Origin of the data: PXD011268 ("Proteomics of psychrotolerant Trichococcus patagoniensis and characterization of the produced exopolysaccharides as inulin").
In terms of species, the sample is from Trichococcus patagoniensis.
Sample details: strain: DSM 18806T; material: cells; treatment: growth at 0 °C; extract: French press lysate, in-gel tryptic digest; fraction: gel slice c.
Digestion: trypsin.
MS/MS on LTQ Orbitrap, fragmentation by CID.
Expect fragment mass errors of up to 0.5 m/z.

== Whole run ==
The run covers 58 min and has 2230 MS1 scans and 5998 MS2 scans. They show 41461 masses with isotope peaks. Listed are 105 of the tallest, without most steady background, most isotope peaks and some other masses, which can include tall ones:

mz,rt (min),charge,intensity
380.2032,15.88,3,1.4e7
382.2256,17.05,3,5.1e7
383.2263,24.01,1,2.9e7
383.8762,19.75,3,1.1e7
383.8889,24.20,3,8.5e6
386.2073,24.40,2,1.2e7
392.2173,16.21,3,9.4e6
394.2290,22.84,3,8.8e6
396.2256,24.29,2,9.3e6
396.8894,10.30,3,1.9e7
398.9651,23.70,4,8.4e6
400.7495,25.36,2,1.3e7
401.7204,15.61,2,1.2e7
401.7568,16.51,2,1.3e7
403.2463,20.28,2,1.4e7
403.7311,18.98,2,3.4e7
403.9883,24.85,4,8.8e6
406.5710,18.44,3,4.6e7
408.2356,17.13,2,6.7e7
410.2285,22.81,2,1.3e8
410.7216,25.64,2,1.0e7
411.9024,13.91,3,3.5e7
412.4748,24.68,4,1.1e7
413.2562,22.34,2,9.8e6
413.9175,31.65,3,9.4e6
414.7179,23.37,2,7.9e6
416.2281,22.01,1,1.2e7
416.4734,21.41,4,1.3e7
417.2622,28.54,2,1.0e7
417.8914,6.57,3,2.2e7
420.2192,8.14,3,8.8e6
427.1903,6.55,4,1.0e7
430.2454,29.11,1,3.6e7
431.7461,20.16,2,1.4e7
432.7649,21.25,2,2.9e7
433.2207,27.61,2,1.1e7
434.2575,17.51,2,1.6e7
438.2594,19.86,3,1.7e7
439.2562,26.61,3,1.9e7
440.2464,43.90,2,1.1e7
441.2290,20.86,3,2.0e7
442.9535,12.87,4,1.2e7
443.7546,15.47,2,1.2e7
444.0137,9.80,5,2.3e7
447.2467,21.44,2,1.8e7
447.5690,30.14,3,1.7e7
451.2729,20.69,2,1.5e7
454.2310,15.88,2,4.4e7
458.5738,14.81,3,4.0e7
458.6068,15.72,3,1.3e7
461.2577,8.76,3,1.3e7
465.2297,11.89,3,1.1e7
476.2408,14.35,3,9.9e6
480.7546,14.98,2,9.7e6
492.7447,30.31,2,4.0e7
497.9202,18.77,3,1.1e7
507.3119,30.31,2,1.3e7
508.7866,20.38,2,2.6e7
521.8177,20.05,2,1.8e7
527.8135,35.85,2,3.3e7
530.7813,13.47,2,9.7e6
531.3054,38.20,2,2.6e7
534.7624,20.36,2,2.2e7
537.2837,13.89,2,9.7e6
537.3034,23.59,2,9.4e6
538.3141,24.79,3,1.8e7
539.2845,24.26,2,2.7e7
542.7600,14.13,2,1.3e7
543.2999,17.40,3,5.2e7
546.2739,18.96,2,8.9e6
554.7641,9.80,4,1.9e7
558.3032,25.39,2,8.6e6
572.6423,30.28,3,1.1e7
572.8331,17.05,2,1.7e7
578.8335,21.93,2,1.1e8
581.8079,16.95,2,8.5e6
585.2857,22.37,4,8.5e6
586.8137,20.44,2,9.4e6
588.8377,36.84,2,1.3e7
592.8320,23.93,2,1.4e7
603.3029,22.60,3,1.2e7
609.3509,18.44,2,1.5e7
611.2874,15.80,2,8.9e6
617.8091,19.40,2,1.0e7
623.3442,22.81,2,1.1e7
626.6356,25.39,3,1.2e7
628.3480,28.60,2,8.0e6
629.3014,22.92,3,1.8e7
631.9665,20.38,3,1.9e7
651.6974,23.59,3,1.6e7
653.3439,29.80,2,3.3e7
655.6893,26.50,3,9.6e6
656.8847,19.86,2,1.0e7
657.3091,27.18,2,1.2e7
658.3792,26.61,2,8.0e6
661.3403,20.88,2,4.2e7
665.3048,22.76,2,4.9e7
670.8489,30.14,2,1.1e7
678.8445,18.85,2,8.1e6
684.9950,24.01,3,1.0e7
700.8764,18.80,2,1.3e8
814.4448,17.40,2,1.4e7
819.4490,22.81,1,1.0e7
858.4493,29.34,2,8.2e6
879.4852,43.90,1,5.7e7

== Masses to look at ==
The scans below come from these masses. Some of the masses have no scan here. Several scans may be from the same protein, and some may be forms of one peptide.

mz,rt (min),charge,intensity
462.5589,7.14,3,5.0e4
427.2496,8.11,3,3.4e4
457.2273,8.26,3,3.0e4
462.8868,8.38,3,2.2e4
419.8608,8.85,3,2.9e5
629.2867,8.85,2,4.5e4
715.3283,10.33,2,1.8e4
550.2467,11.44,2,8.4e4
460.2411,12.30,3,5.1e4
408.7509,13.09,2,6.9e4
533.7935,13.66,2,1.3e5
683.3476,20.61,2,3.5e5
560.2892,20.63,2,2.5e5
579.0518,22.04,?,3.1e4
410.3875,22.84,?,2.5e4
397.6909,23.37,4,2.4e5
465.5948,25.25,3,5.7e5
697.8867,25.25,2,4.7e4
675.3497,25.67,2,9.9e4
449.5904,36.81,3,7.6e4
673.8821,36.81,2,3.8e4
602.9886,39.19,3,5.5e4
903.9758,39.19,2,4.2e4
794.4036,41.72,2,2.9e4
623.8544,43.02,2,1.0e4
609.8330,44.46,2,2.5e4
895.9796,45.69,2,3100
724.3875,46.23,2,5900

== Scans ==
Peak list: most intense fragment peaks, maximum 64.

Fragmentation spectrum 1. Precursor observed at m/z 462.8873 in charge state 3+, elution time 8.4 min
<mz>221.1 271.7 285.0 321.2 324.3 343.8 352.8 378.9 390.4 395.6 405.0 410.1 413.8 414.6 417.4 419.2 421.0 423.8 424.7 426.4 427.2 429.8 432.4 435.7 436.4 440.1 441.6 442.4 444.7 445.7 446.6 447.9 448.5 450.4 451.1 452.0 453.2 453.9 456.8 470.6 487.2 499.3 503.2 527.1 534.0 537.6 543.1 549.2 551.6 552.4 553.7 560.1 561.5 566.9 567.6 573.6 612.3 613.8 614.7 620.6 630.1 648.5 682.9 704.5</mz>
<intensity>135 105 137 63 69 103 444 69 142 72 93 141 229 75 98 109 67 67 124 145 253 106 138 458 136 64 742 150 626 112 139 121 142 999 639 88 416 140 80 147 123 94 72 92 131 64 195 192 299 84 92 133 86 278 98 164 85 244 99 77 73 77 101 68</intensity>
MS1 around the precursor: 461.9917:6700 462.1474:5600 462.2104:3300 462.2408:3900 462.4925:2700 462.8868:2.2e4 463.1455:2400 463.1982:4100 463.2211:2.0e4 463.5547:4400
Ions assigned: 285.0 [b2] | 324.3 [y6++] | 352.8 [y7++] | 410.1 [y8++] | 487.2 [y10++] | 499.3 [b10++] | 503.2 [y4] | 551.6 [y11++] | 560.1 [y5] | 704.5 [y7]
Assignment: M[Oxidation]HEGPN[Deamidated]GSGLSRK, very likely, 95%

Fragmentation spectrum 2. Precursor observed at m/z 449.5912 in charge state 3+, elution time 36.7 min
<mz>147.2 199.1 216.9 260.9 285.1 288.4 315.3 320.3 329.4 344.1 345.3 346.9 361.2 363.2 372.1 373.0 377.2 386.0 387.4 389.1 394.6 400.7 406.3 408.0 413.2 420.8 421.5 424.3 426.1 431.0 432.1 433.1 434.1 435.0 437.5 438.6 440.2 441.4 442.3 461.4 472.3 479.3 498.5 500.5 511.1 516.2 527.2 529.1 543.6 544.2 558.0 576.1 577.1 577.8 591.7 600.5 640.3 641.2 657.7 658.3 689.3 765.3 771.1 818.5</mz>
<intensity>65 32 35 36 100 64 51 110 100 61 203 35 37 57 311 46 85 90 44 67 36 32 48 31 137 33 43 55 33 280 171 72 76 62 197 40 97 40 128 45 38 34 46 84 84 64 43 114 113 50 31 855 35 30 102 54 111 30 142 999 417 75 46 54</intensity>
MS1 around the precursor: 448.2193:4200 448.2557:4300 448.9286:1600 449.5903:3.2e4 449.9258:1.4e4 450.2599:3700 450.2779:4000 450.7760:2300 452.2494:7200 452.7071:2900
Ions assigned: 147.2 [y1] | 345.3 [y6++] | 377.2 [b7-H2O++] | 386.0 [b7++] | 442.3 [b4] | 500.5 [b9++ or y9-H2O++] | 529.1 [b5] | 544.2 [b10++] | 576.1 [y5] | 577.1 [y5 isotope] | 591.7 [b11-H2O++] | 640.3 [b6-H2O] | 641.2 [b6-H2O isotope] | 658.3 [b6] | 689.3 [y6] | 818.5 [y7]
Assignment: KSILSEIDNSLK, near certain, 99%

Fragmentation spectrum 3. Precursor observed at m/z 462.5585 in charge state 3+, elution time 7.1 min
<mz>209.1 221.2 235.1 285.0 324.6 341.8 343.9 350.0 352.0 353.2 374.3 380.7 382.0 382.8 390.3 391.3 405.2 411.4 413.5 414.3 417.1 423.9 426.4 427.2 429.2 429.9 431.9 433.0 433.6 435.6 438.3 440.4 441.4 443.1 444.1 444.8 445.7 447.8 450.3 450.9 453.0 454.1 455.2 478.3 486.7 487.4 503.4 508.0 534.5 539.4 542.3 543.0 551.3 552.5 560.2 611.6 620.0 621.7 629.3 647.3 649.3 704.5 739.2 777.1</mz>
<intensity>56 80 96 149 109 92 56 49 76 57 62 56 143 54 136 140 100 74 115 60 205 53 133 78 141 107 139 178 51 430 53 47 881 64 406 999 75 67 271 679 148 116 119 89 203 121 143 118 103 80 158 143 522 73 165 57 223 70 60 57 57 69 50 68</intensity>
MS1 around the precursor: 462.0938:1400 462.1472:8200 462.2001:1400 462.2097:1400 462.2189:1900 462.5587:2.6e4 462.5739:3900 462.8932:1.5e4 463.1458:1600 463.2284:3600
Against scan 1, the neutral mass is about 0.99 Da lighter. Shared peaks include that scan's b2, y4, y5, y7 and y11++.
Ions assigned: 285.0 [b2] | 341.8 [b6++] | 390.3 [y3] | 413.5 [b8++ or y12+++] | 486.7 [y10++] | 503.4 [y4] | 551.3 [y11++] | 560.2 [y5] | 620.0 [y12++] | 647.3 [y6] | 704.5 [y7] | 739.2 [b7]
Assignment: M[Oxidation]HEGPNGSGLSRK, near certain, 99%

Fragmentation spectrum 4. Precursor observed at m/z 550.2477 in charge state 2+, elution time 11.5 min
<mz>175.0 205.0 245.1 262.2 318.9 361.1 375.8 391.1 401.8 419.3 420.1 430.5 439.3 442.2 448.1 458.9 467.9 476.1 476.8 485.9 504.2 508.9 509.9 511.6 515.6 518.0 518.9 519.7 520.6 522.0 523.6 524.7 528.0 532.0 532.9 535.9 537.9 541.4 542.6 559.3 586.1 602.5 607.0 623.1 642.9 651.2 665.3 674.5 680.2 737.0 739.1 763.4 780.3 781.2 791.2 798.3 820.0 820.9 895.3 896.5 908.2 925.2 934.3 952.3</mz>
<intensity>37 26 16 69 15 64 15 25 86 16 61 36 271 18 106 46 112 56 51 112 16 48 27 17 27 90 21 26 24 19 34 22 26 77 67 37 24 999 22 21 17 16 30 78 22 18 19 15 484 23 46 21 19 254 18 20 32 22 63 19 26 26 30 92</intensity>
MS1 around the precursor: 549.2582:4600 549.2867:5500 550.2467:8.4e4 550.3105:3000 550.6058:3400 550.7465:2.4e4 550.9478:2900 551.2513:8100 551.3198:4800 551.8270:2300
Ions assigned: 175.0 [y1] | 205.0 [b2] | 361.1 [y3] | 391.1 [y7++] | 420.1 [b4] | 439.3 [y8-H2O++] | 448.1 [y8++] | 476.1 [y4] | 541.4 [parent-H2O++] | 607.0 [b6-NH3] | 623.1 [y5] | 680.2 [y6] | 739.1 [b7] | 781.2 [y7] | 895.3 [y8] | 908.2 [b9-NH3] | 925.2 [b9] | 934.3 [y9-H2O] | 952.3 [y9]
Assignment: FGNTGM[Oxidation]DVSR, near certain, 99%

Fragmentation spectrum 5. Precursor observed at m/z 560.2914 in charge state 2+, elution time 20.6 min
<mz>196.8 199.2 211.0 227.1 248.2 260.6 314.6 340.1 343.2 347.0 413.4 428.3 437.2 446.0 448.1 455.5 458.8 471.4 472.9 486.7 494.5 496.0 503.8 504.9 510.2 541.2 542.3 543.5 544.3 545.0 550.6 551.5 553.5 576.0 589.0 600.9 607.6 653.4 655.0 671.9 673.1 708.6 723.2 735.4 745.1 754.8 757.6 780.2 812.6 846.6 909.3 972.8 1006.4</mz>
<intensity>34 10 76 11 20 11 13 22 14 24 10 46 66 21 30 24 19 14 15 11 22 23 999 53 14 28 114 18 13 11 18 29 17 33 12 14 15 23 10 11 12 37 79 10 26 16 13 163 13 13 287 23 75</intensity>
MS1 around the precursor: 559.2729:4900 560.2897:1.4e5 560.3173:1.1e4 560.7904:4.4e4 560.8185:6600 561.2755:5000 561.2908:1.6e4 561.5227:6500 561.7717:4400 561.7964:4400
Ions assigned: 211.0 [b2] | 340.1 [b3] | 347.0 [y3] | 448.1 [y4] | 503.8 [y9++] | 576.0 [y5] | 723.2 [y6] | 780.2 [y7] | 909.3 [y8] | 1006.4 [y9]
Assignment: LPEGFQTAEK, near certain, 99%

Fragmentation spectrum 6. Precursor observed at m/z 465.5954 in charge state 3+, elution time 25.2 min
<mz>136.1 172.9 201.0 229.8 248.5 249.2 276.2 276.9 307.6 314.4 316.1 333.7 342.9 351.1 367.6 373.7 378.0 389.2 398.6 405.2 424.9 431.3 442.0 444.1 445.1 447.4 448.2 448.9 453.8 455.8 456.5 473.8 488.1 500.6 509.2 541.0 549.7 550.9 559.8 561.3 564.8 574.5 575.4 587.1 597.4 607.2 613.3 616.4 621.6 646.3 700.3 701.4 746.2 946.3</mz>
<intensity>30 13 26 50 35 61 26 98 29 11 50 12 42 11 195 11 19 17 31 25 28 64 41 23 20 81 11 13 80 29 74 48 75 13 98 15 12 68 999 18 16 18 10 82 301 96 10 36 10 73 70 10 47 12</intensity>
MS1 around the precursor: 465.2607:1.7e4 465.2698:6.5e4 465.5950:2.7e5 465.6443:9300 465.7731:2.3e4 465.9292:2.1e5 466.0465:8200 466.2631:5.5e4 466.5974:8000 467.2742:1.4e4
Ions assigned: 249.2 [a2] | 276.9 [b2] | 367.6 [y10-H2O+++] | 431.3 [b4-H2O] | 473.8 [y8++] | 509.2 [y9++] | 550.9 [y10-H2O++] | 559.8 [y10++] | 607.2 [y11-H2O++] | 616.4 [y11++]
Assignment: YLTASLDQSLKR, very likely, 90%

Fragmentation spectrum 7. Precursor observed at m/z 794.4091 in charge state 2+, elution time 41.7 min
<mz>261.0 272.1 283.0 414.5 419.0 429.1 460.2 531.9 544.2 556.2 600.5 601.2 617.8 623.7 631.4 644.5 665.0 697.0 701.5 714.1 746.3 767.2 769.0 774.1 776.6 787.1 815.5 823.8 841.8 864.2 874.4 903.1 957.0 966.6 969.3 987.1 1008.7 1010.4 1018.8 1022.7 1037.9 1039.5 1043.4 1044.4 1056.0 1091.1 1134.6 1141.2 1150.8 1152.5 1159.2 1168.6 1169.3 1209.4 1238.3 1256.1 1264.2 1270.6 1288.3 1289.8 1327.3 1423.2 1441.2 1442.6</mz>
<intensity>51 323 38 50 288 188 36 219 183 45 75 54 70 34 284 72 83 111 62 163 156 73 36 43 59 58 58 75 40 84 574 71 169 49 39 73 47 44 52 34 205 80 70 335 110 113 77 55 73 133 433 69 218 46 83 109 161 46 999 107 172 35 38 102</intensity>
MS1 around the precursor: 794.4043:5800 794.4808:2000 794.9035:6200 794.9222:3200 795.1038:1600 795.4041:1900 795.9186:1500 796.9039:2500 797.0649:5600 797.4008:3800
Ions assigned: 261.0 [y2] | 272.1 [a2] | 419.0 [y4] | 429.1 [b3] | 531.9 [y5] | 544.2 [b4] | 601.2 [b5] | 631.4 [y6] | 644.5 [y12++] | 697.0 [b6-NH3] | 714.1 [b6] | 746.3 [y7] | 874.4 [y8] | 957.0 [b8] | 969.3 [y9-H2O] | 1044.4 [y10] | 1056.0 [b9] | 1152.5 [b10-NH3] | 1159.2 [y11] | 1169.3 [b10] | 1238.3 [b11-H2O] | 1256.1 [b11] | 1288.3 [y12] | 1327.3 [b12]
Assignment: WIEDGLQDVLSANK, near certain, 99%

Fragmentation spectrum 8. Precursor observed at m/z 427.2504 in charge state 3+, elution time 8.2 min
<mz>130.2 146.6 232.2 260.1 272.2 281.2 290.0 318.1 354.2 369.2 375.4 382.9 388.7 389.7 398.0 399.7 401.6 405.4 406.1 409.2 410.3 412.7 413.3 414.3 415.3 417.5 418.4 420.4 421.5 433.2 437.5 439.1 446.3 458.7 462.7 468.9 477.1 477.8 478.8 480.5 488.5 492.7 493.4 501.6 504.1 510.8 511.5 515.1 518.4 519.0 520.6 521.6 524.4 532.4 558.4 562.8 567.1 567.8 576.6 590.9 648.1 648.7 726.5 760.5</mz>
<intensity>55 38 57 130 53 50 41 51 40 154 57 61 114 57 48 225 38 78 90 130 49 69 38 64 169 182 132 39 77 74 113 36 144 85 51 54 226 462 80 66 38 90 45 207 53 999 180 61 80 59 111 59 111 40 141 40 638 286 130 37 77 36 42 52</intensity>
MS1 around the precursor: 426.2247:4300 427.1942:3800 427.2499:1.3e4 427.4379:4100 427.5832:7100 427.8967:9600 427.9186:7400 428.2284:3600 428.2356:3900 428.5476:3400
Ions assigned: none made
Assignment: not identified

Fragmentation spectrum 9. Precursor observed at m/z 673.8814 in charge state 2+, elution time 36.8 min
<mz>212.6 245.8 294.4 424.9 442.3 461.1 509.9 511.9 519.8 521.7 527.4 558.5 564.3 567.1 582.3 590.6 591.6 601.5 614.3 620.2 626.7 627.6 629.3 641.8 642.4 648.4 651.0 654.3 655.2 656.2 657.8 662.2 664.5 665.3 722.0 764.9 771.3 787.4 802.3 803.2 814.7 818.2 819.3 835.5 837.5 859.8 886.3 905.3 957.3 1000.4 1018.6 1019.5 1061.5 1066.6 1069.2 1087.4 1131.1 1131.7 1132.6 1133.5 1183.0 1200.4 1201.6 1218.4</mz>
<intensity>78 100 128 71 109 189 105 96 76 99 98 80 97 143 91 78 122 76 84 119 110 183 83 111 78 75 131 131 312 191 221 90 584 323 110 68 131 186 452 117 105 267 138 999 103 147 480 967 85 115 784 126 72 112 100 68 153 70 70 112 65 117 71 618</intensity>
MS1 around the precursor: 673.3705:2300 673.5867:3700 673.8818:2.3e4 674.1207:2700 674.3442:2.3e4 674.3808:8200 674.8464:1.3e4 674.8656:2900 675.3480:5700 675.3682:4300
Ions assigned: 442.3 [b4] | 461.1 [y4] | 664.5 [parent-H2O++] | 771.3 [b7] | 818.2 [y7] | 819.3 [y7 isotope] | 886.3 [b8] | 905.3 [y8] | 1000.4 [b9] | 1018.6 [y9] | 1019.5 [y9 isotope] | 1087.4 [b10] | 1201.6 [y11-NH3] | 1218.4 [y11]
Assignment: KSILSEIDNSLK, near certain, 99%

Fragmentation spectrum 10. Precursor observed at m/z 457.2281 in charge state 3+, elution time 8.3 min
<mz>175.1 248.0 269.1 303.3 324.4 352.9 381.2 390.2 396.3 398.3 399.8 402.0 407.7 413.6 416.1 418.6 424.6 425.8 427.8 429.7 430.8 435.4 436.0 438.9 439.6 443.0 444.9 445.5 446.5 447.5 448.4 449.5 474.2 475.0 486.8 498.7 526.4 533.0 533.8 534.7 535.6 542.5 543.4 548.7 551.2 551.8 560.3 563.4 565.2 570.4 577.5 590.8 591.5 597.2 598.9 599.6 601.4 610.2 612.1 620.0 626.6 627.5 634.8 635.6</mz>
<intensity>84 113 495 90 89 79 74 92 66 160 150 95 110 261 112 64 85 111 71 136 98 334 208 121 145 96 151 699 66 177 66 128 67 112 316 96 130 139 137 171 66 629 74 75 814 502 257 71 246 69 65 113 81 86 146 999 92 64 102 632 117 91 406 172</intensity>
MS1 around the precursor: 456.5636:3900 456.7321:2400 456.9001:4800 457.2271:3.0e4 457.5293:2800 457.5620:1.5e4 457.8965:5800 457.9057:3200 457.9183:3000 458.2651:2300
Relative to scan 3, the neutral mass is about 15.99 Da lighter. Recurring here: scan 3's y3, y5, y10++, y11++ and y12++. Shifted by that mass: that scan's b2 to 269.1.
Ions assigned: 269.1 [b2] | 303.3 [y2] | 324.4 [y6++] | 352.9 [y7++] | 390.2 [y3] | 486.8 [y10++] | 551.2 [y11++] | 560.3 [y5] | 620.0 [y12++]
Assignment: MHEGPNGSGLSRK, near certain, 99%

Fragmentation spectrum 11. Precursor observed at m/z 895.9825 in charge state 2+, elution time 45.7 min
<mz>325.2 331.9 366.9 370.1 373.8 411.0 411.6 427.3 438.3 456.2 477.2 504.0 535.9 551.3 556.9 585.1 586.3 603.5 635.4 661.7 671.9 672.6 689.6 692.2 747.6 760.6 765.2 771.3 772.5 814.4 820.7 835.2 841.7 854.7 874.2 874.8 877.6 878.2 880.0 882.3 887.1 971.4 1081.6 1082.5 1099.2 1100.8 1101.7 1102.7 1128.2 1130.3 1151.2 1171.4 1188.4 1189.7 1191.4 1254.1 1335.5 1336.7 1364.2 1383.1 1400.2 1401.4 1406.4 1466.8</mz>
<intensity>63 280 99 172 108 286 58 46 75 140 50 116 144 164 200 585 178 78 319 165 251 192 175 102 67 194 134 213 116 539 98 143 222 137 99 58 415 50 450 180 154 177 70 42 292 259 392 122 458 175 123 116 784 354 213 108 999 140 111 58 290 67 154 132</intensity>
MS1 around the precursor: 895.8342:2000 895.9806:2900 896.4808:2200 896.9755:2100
Ions assigned: 366.9 [b4-H2O] | 438.3 [b5-H2O] | 456.2 [b5] | 504.0 [y4] | 551.3 [y10++] | 585.1 [b6-H2O] | 586.3 [b6-H2O isotope] | 635.4 [y5] | 692.2 [y6] | 760.6 [y14++] | 882.3 [b9-H2O] | 887.1 [parent-H2O++] | 971.4 [b10] | 1081.6 [b11-H2O] | 1101.7 [y10] | 1102.7 [y10 isotope] | 1171.4 [y11-NH3] | 1188.4 [y11] | 1335.5 [y12] | 1336.7 [y12 isotope] | 1406.4 [y13]
Assignment: LGTIAFSPLAQGMLTDR, near certain, 99%

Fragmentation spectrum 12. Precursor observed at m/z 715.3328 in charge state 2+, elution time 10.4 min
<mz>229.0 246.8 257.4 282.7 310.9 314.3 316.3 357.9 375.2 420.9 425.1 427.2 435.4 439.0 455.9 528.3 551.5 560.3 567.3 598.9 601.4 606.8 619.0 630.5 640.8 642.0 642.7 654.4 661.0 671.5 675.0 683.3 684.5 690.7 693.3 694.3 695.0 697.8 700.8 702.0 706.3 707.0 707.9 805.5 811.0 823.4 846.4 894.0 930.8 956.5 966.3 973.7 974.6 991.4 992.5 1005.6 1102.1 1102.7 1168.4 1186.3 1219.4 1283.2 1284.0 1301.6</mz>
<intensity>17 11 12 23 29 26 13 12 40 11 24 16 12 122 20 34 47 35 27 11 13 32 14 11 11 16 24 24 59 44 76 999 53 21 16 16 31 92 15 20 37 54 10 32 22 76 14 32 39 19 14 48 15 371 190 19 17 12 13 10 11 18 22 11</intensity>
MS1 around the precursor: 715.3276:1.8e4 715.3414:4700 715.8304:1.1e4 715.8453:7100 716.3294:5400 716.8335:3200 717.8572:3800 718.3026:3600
Ions assigned: 310.9 [b2] | 425.1 [y3] | 439.0 [b3] | 560.3 [y9++] | 695.0 [y5] | 706.3 [parent-H2O++] | 823.4 [y6] | 991.4 [y8] | 992.5 [y8 isotope]
Assignment: M[Oxidation]YQPAQNRYDK, near certain, 99%

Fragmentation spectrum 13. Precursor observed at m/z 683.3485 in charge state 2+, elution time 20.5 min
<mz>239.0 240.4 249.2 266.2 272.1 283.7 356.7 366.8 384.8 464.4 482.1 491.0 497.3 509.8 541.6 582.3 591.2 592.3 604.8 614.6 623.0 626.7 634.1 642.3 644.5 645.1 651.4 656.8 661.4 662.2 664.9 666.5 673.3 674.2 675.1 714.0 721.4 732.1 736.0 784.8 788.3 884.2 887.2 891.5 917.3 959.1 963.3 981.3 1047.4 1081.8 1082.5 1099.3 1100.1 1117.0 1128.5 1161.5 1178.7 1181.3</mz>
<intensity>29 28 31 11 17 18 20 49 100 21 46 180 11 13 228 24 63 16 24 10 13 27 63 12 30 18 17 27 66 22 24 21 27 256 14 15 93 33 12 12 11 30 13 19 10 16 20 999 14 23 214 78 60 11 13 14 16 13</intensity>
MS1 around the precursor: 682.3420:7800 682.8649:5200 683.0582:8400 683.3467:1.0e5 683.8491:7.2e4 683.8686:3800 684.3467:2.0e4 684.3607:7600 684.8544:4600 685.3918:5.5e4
Ions assigned: 384.8 [b4] | 482.1 [b5] | 491.0 [y9++] | 541.6 [y10++] | 591.2 [y11++] | 626.7 [y12++] | 634.1 [y6] | 674.2 [parent-H2O++] | 721.4 [y7] | 732.1 [b7] | 884.2 [y8] | 981.3 [y9] | 1082.5 [y10]
Assignment: IAVTPYSPM[Oxidation]ASGR, near certain, 99%

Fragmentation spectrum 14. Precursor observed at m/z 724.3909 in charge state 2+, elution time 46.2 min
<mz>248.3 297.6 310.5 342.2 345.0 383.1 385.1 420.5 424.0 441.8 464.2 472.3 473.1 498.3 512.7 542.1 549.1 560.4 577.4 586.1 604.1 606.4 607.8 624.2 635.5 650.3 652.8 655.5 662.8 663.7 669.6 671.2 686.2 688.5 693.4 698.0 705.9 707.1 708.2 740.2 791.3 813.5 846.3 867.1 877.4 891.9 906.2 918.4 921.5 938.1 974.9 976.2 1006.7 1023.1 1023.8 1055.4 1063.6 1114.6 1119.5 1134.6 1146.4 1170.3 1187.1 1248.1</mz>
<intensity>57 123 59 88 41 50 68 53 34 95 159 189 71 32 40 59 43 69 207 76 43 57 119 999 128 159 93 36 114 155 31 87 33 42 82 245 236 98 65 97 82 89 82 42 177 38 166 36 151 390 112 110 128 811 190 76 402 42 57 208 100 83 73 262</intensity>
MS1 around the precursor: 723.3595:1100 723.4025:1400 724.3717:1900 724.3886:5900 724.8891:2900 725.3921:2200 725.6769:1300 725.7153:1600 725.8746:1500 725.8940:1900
Ions assigned: 385.1 [b4] | 464.2 [y4] | 560.4 [y5-NH3] | 577.4 [y5] | 624.2 [y12++] | 1006.7 [y9] | 1063.6 [y10] | 1134.6 [y11]
Assignment: TVLAGGWDALAFAR, near certain, 99%

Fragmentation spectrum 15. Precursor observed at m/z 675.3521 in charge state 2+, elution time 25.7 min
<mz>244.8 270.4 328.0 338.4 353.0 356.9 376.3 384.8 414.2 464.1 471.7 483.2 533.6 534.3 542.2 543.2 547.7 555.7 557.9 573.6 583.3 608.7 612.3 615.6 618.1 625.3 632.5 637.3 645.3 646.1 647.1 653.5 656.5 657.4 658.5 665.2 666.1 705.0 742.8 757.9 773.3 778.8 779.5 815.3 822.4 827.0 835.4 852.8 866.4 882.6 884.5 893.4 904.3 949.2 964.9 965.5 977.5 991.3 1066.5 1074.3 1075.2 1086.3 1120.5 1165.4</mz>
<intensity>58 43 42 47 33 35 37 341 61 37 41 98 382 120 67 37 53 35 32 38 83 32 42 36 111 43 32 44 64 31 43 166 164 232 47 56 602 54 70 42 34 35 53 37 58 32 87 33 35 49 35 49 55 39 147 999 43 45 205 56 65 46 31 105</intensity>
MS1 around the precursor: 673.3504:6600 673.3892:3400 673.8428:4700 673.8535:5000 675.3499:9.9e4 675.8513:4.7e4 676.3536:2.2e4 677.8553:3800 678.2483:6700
Against scan 13, this peptide measures about 15.99 Da lighter. Recurring here: scan 13's b4. Moved by the same mass, divided by the ion's charge: that scan's y6 to 618.1, y9 to 965.5, y9++ to 483.2, y10 to 1066.5, y10++ to 533.6.
Ions assigned: 384.8 [b4] | 464.1 [b5-H2O] | 483.2 [y9++] | 533.6 [y10++] | 583.3 [y11++] | 618.1 [y6] | 645.3 [b6] | 646.1 [b6 isotope] | 666.1 [parent-H2O++] | 965.5 [y9] | 1066.5 [y10] | 1165.4 [y11]
Assignment: IAVTPYSPMASGR, very likely, 90%

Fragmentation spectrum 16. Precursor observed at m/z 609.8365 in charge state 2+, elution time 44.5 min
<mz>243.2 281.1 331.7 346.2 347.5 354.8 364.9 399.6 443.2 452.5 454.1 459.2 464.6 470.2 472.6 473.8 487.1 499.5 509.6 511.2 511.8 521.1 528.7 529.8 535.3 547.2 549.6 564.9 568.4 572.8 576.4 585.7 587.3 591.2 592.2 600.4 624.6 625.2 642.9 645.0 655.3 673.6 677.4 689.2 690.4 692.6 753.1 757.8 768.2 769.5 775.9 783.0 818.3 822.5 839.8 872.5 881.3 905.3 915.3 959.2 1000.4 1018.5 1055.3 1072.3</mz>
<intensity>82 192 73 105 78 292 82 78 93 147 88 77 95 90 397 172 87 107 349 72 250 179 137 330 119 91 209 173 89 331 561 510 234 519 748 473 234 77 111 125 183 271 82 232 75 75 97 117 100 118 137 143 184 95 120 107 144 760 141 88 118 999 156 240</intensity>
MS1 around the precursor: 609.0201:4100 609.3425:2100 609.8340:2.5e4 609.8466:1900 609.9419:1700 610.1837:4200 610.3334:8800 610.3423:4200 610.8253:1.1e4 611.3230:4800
Against scan 9, this peptide measures about 128.09 Da lighter. Recurring here: scan 9's y7, y8 and y9. Moved by the same mass: that scan's b10 to 959.2 (b9 here).
Ions assigned: 443.2 [y4-H2O] | 509.6 [y9++] | 576.4 [y5] | 600.4 [parent-H2O++] | 625.2 [b6-H2O] | 689.2 [y6] | 818.3 [y7] | 905.3 [y8] | 959.2 [b9] | 1018.5 [y9] | 1055.3 [b10-NH3] | 1072.3 [b10]
Assignment: SILSEIDNSLK, near certain, 99%

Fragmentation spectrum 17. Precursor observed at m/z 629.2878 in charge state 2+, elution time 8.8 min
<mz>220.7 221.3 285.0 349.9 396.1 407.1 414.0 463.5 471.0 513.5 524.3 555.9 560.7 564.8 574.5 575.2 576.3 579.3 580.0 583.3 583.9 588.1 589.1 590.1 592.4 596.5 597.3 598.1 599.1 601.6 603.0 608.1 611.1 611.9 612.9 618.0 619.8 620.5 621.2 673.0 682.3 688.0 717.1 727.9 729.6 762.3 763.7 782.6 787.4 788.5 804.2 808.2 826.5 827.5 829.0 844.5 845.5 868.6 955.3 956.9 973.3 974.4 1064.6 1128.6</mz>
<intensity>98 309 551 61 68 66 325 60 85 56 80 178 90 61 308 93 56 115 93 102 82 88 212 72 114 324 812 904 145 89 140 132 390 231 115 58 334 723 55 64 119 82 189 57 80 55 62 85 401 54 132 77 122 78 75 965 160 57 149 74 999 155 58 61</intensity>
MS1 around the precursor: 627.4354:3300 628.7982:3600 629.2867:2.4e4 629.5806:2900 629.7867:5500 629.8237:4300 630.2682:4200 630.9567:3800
Ions assigned: 285.0 [b2] | 396.1 [b3-H2O] | 414.0 [b3] | 471.0 [b4] | 555.9 [y11++] | 620.5 [parent-H2O++] | 682.3 [b6] | 787.4 [y8] | 788.5 [y8 isotope] | 808.2 [b8-H2O] | 844.5 [y9] | 845.5 [y9 isotope] | 955.3 [y10-H2O] | 973.3 [y10] | 974.4 [y10 isotope]
Assignment: M[Oxidation]HEGPNGSGLSR, near certain, 99%

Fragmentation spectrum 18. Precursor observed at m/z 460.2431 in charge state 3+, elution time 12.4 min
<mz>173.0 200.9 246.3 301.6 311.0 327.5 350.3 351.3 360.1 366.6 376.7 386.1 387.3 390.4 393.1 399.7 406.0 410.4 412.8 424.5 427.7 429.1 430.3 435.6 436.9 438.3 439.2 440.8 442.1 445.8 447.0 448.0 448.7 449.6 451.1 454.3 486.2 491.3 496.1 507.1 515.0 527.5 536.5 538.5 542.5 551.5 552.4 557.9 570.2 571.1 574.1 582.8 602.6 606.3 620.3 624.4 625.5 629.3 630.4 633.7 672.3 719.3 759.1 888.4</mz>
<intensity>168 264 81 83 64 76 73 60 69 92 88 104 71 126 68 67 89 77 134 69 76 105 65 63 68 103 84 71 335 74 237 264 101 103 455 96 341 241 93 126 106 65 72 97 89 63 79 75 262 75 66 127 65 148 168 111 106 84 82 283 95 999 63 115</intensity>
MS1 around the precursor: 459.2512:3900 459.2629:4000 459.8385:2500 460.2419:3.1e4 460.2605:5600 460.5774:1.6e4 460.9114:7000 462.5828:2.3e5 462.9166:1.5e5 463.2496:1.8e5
Ions assigned: 246.3 [y4++] | 454.3 [parent-H2O+++] | 486.2 [b4] | 491.3 [y4] | 582.8 [y9++] | 620.3 [y5] | 624.4 [y10-H2O++] | 672.3 [b5] | 888.4 [b7]
Assignment: LTRDWSETSKR, near certain, 99%

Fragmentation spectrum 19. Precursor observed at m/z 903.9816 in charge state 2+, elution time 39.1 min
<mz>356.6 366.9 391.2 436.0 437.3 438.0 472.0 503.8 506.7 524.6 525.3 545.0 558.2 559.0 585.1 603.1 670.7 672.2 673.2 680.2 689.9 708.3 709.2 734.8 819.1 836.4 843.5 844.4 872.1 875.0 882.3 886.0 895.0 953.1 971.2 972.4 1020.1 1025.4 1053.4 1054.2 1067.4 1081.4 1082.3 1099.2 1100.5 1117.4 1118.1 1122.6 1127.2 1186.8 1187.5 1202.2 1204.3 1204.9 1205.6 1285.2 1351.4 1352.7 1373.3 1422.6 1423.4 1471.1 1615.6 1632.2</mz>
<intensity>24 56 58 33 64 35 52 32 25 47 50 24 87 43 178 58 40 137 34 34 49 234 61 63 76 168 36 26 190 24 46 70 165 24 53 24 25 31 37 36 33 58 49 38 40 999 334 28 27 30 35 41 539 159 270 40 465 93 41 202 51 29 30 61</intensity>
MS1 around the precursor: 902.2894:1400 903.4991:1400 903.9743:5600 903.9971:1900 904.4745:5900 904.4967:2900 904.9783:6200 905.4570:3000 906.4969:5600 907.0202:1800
Compared with scan 11, the neutral mass is about 16.00 Da heavier. Moved by the same mass: scan 11's y6 to 708.3, y10 to 1117.4, y11 to 1204.3, y12 to 1351.4, y13 to 1422.6.
Ions assigned: 391.2 [y3] | 585.1 [b6-H2O] | 672.2 [b7-H2O] | 673.2 [b7-H2O isotope] | 708.3 [y6] | 709.2 [y6 isotope] | 836.4 [y7] | 882.3 [b9-H2O] | 895.0 [parent-H2O++] | 1100.5 [y10-NH3] | 1117.4 [y10] | 1187.5 [y11-NH3] | 1204.3 [y11] | 1351.4 [y12] | 1422.6 [y13]
Assignment: LGTIAFSPLAQGM[Oxidation]LTDR, near certain, 99%

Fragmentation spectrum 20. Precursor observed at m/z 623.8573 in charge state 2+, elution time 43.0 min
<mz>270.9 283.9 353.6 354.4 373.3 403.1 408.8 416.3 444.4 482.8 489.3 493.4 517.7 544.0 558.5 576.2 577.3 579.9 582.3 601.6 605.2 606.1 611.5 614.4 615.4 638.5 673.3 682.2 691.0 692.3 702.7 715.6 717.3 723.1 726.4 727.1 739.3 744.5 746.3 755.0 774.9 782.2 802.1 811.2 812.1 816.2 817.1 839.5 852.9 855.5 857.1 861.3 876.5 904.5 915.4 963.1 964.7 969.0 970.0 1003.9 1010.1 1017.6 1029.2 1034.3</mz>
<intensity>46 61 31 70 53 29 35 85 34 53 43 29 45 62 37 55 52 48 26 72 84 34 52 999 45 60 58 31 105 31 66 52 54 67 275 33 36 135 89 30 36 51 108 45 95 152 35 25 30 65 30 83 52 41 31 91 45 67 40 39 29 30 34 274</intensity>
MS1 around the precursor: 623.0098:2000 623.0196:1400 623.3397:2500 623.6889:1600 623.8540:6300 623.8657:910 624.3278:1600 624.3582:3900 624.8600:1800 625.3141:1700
Ions assigned: 283.9 [b3] | 403.1 [a4] | 544.0 [b5] | 614.4 [parent-H2O++] | 673.3 [b6] | 802.1 [b7] | 816.2 [y7] | 817.1 [y7 isotope] | 915.4 [b8] | 963.1 [y8] | 1029.2 [b9] | 1034.3 [y9]
Assignment: IVAFLEELNAK, near certain, 98%

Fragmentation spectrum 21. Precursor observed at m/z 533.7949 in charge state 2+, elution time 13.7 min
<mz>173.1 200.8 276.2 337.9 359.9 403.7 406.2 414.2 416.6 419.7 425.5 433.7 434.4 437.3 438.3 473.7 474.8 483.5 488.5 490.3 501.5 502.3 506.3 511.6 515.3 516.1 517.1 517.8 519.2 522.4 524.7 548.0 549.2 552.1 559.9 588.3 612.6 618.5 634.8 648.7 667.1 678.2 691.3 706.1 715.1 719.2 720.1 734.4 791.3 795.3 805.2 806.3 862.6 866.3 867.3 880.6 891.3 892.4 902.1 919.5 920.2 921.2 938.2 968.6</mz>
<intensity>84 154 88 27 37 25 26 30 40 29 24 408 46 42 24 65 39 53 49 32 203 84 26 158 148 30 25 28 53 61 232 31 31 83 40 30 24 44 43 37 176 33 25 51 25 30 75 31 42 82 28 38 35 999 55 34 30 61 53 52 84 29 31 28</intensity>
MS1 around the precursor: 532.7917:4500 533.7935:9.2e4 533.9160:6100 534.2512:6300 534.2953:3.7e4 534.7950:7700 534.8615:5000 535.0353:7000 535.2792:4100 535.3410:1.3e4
Ions assigned: 173.1 [a2] | 200.8 [b2] | 276.2 [y2] | 433.7 [y7++] | 515.3 [b5] | 516.1 [b5 isotope] | 524.7 [parent-H2O++] | 552.1 [y4] | 667.1 [y5] | 678.2 [b6] | 791.3 [b7] | 795.3 [y6] | 866.3 [y7] | 867.3 [y7 isotope] | 920.2 [b8] | 921.2 [b8 isotope]
Assignment: TVAKDYIEK, near certain, 99%

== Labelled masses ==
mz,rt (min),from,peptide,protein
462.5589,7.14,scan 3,M[Oxidation]HEGPNGSGLSRK,Aryl-alcohol dehydrogenase-like predicted oxidoreductase (A0A2T5IGK0)
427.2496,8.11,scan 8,no label,-
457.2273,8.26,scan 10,MHEGPNGSGLSRK,Aryl-alcohol dehydrogenase-like predicted oxidoreductase (A0A2T5IGK0)
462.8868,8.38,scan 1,M[Oxidation]HEGPN[Deamidated]GSGLSRK,Aryl-alcohol dehydrogenase-like predicted oxidoreductase (A0A2T5IGK0)
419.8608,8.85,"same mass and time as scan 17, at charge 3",M[Oxidation]HEGPNGSGLSR,Aryl-alcohol dehydrogenase-like predicted oxidoreductase (A0A2T5IGK0)
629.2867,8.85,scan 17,M[Oxidation]HEGPNGSGLSR,Aryl-alcohol dehydrogenase-like predicted oxidoreductase (A0A2T5IGK0)
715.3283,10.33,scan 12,M[Oxidation]YQPAQNRYDK,L-glyceraldehyde 3-phosphate reductase (A0A2T5ICM1)
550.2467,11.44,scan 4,FGNTGM[Oxidation]DVSR,Aryl-alcohol dehydrogenase-like predicted oxidoreductase (A0A2T5IGK0)
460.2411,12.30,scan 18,LTRDWSETSKR,Aryl-alcohol dehydrogenase-like predicted oxidoreductase (A0A2T5IGK0)
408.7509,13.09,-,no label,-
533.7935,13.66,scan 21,TVAKDYIEK,Glutamate dehydrogenase (A0A2T5IRC4)
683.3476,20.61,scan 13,IAVTPYSPM[Oxidation]ASGR,Aryl-alcohol dehydrogenase-like predicted oxidoreductase (A0A2T5IGK0)
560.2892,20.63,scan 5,LPEGFQTAEK,accD
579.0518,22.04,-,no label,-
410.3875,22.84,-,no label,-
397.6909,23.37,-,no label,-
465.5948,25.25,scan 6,YLTASLDQSLKR,L-glyceraldehyde 3-phosphate reductase (A0A2T5ICM1)
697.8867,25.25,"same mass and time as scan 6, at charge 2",YLTASLDQSLKR,L-glyceraldehyde 3-phosphate reductase (A0A2T5ICM1)
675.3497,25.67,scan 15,IAVTPYSPMASGR,Aryl-alcohol dehydrogenase-like predicted oxidoreductase (A0A2T5IGK0)
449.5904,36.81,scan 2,KSILSEIDNSLK,Aryl-alcohol dehydrogenase-like predicted oxidoreductase (A0A2T5IGK0)
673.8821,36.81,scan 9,KSILSEIDNSLK,Aryl-alcohol dehydrogenase-like predicted oxidoreductase (A0A2T5IGK0)
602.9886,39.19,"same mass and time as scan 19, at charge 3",LGTIAFSPLAQGM[Oxidation]LTDR,L-glyceraldehyde 3-phosphate reductase (A0A2T5ICM1)
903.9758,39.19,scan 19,LGTIAFSPLAQGM[Oxidation]LTDR,L-glyceraldehyde 3-phosphate reductase (A0A2T5ICM1)
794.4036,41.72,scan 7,WIEDGLQDVLSANK,L-glyceraldehyde 3-phosphate reductase (A0A2T5ICM1)
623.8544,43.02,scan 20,IVAFLEELNAK,Aminotransferase (A0A2T5I8U2)
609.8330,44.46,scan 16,SILSEIDNSLK,Aryl-alcohol dehydrogenase-like predicted oxidoreductase (A0A2T5IGK0)
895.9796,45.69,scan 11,LGTIAFSPLAQGMLTDR,L-glyceraldehyde 3-phosphate reductase (A0A2T5ICM1)
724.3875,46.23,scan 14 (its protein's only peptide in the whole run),TVLAGGWDALAFAR,LytR family transcriptional attenuator (A0A2T5IQE7) (rests on one peptide)

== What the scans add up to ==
- Scans 1, 2, 3, 4, 9, 10, 13, 15, 16, 17 and 18: 7 peptides of Aryl-alcohol dehydrogenase-like predicted oxidoreductase (C8U37_1158, A0A2T5IGK0). These scans cover residues 6-15, 93-116 and 208-231 of its 326 residues.
- Scans 6, 7, 11, 12 and 19: 4 peptides of L-glyceraldehyde 3-phosphate reductase (C8U37_1211, A0A2T5ICM1). These scans cover residues 1-11, 114-125 and 201-231 of its 329 residues.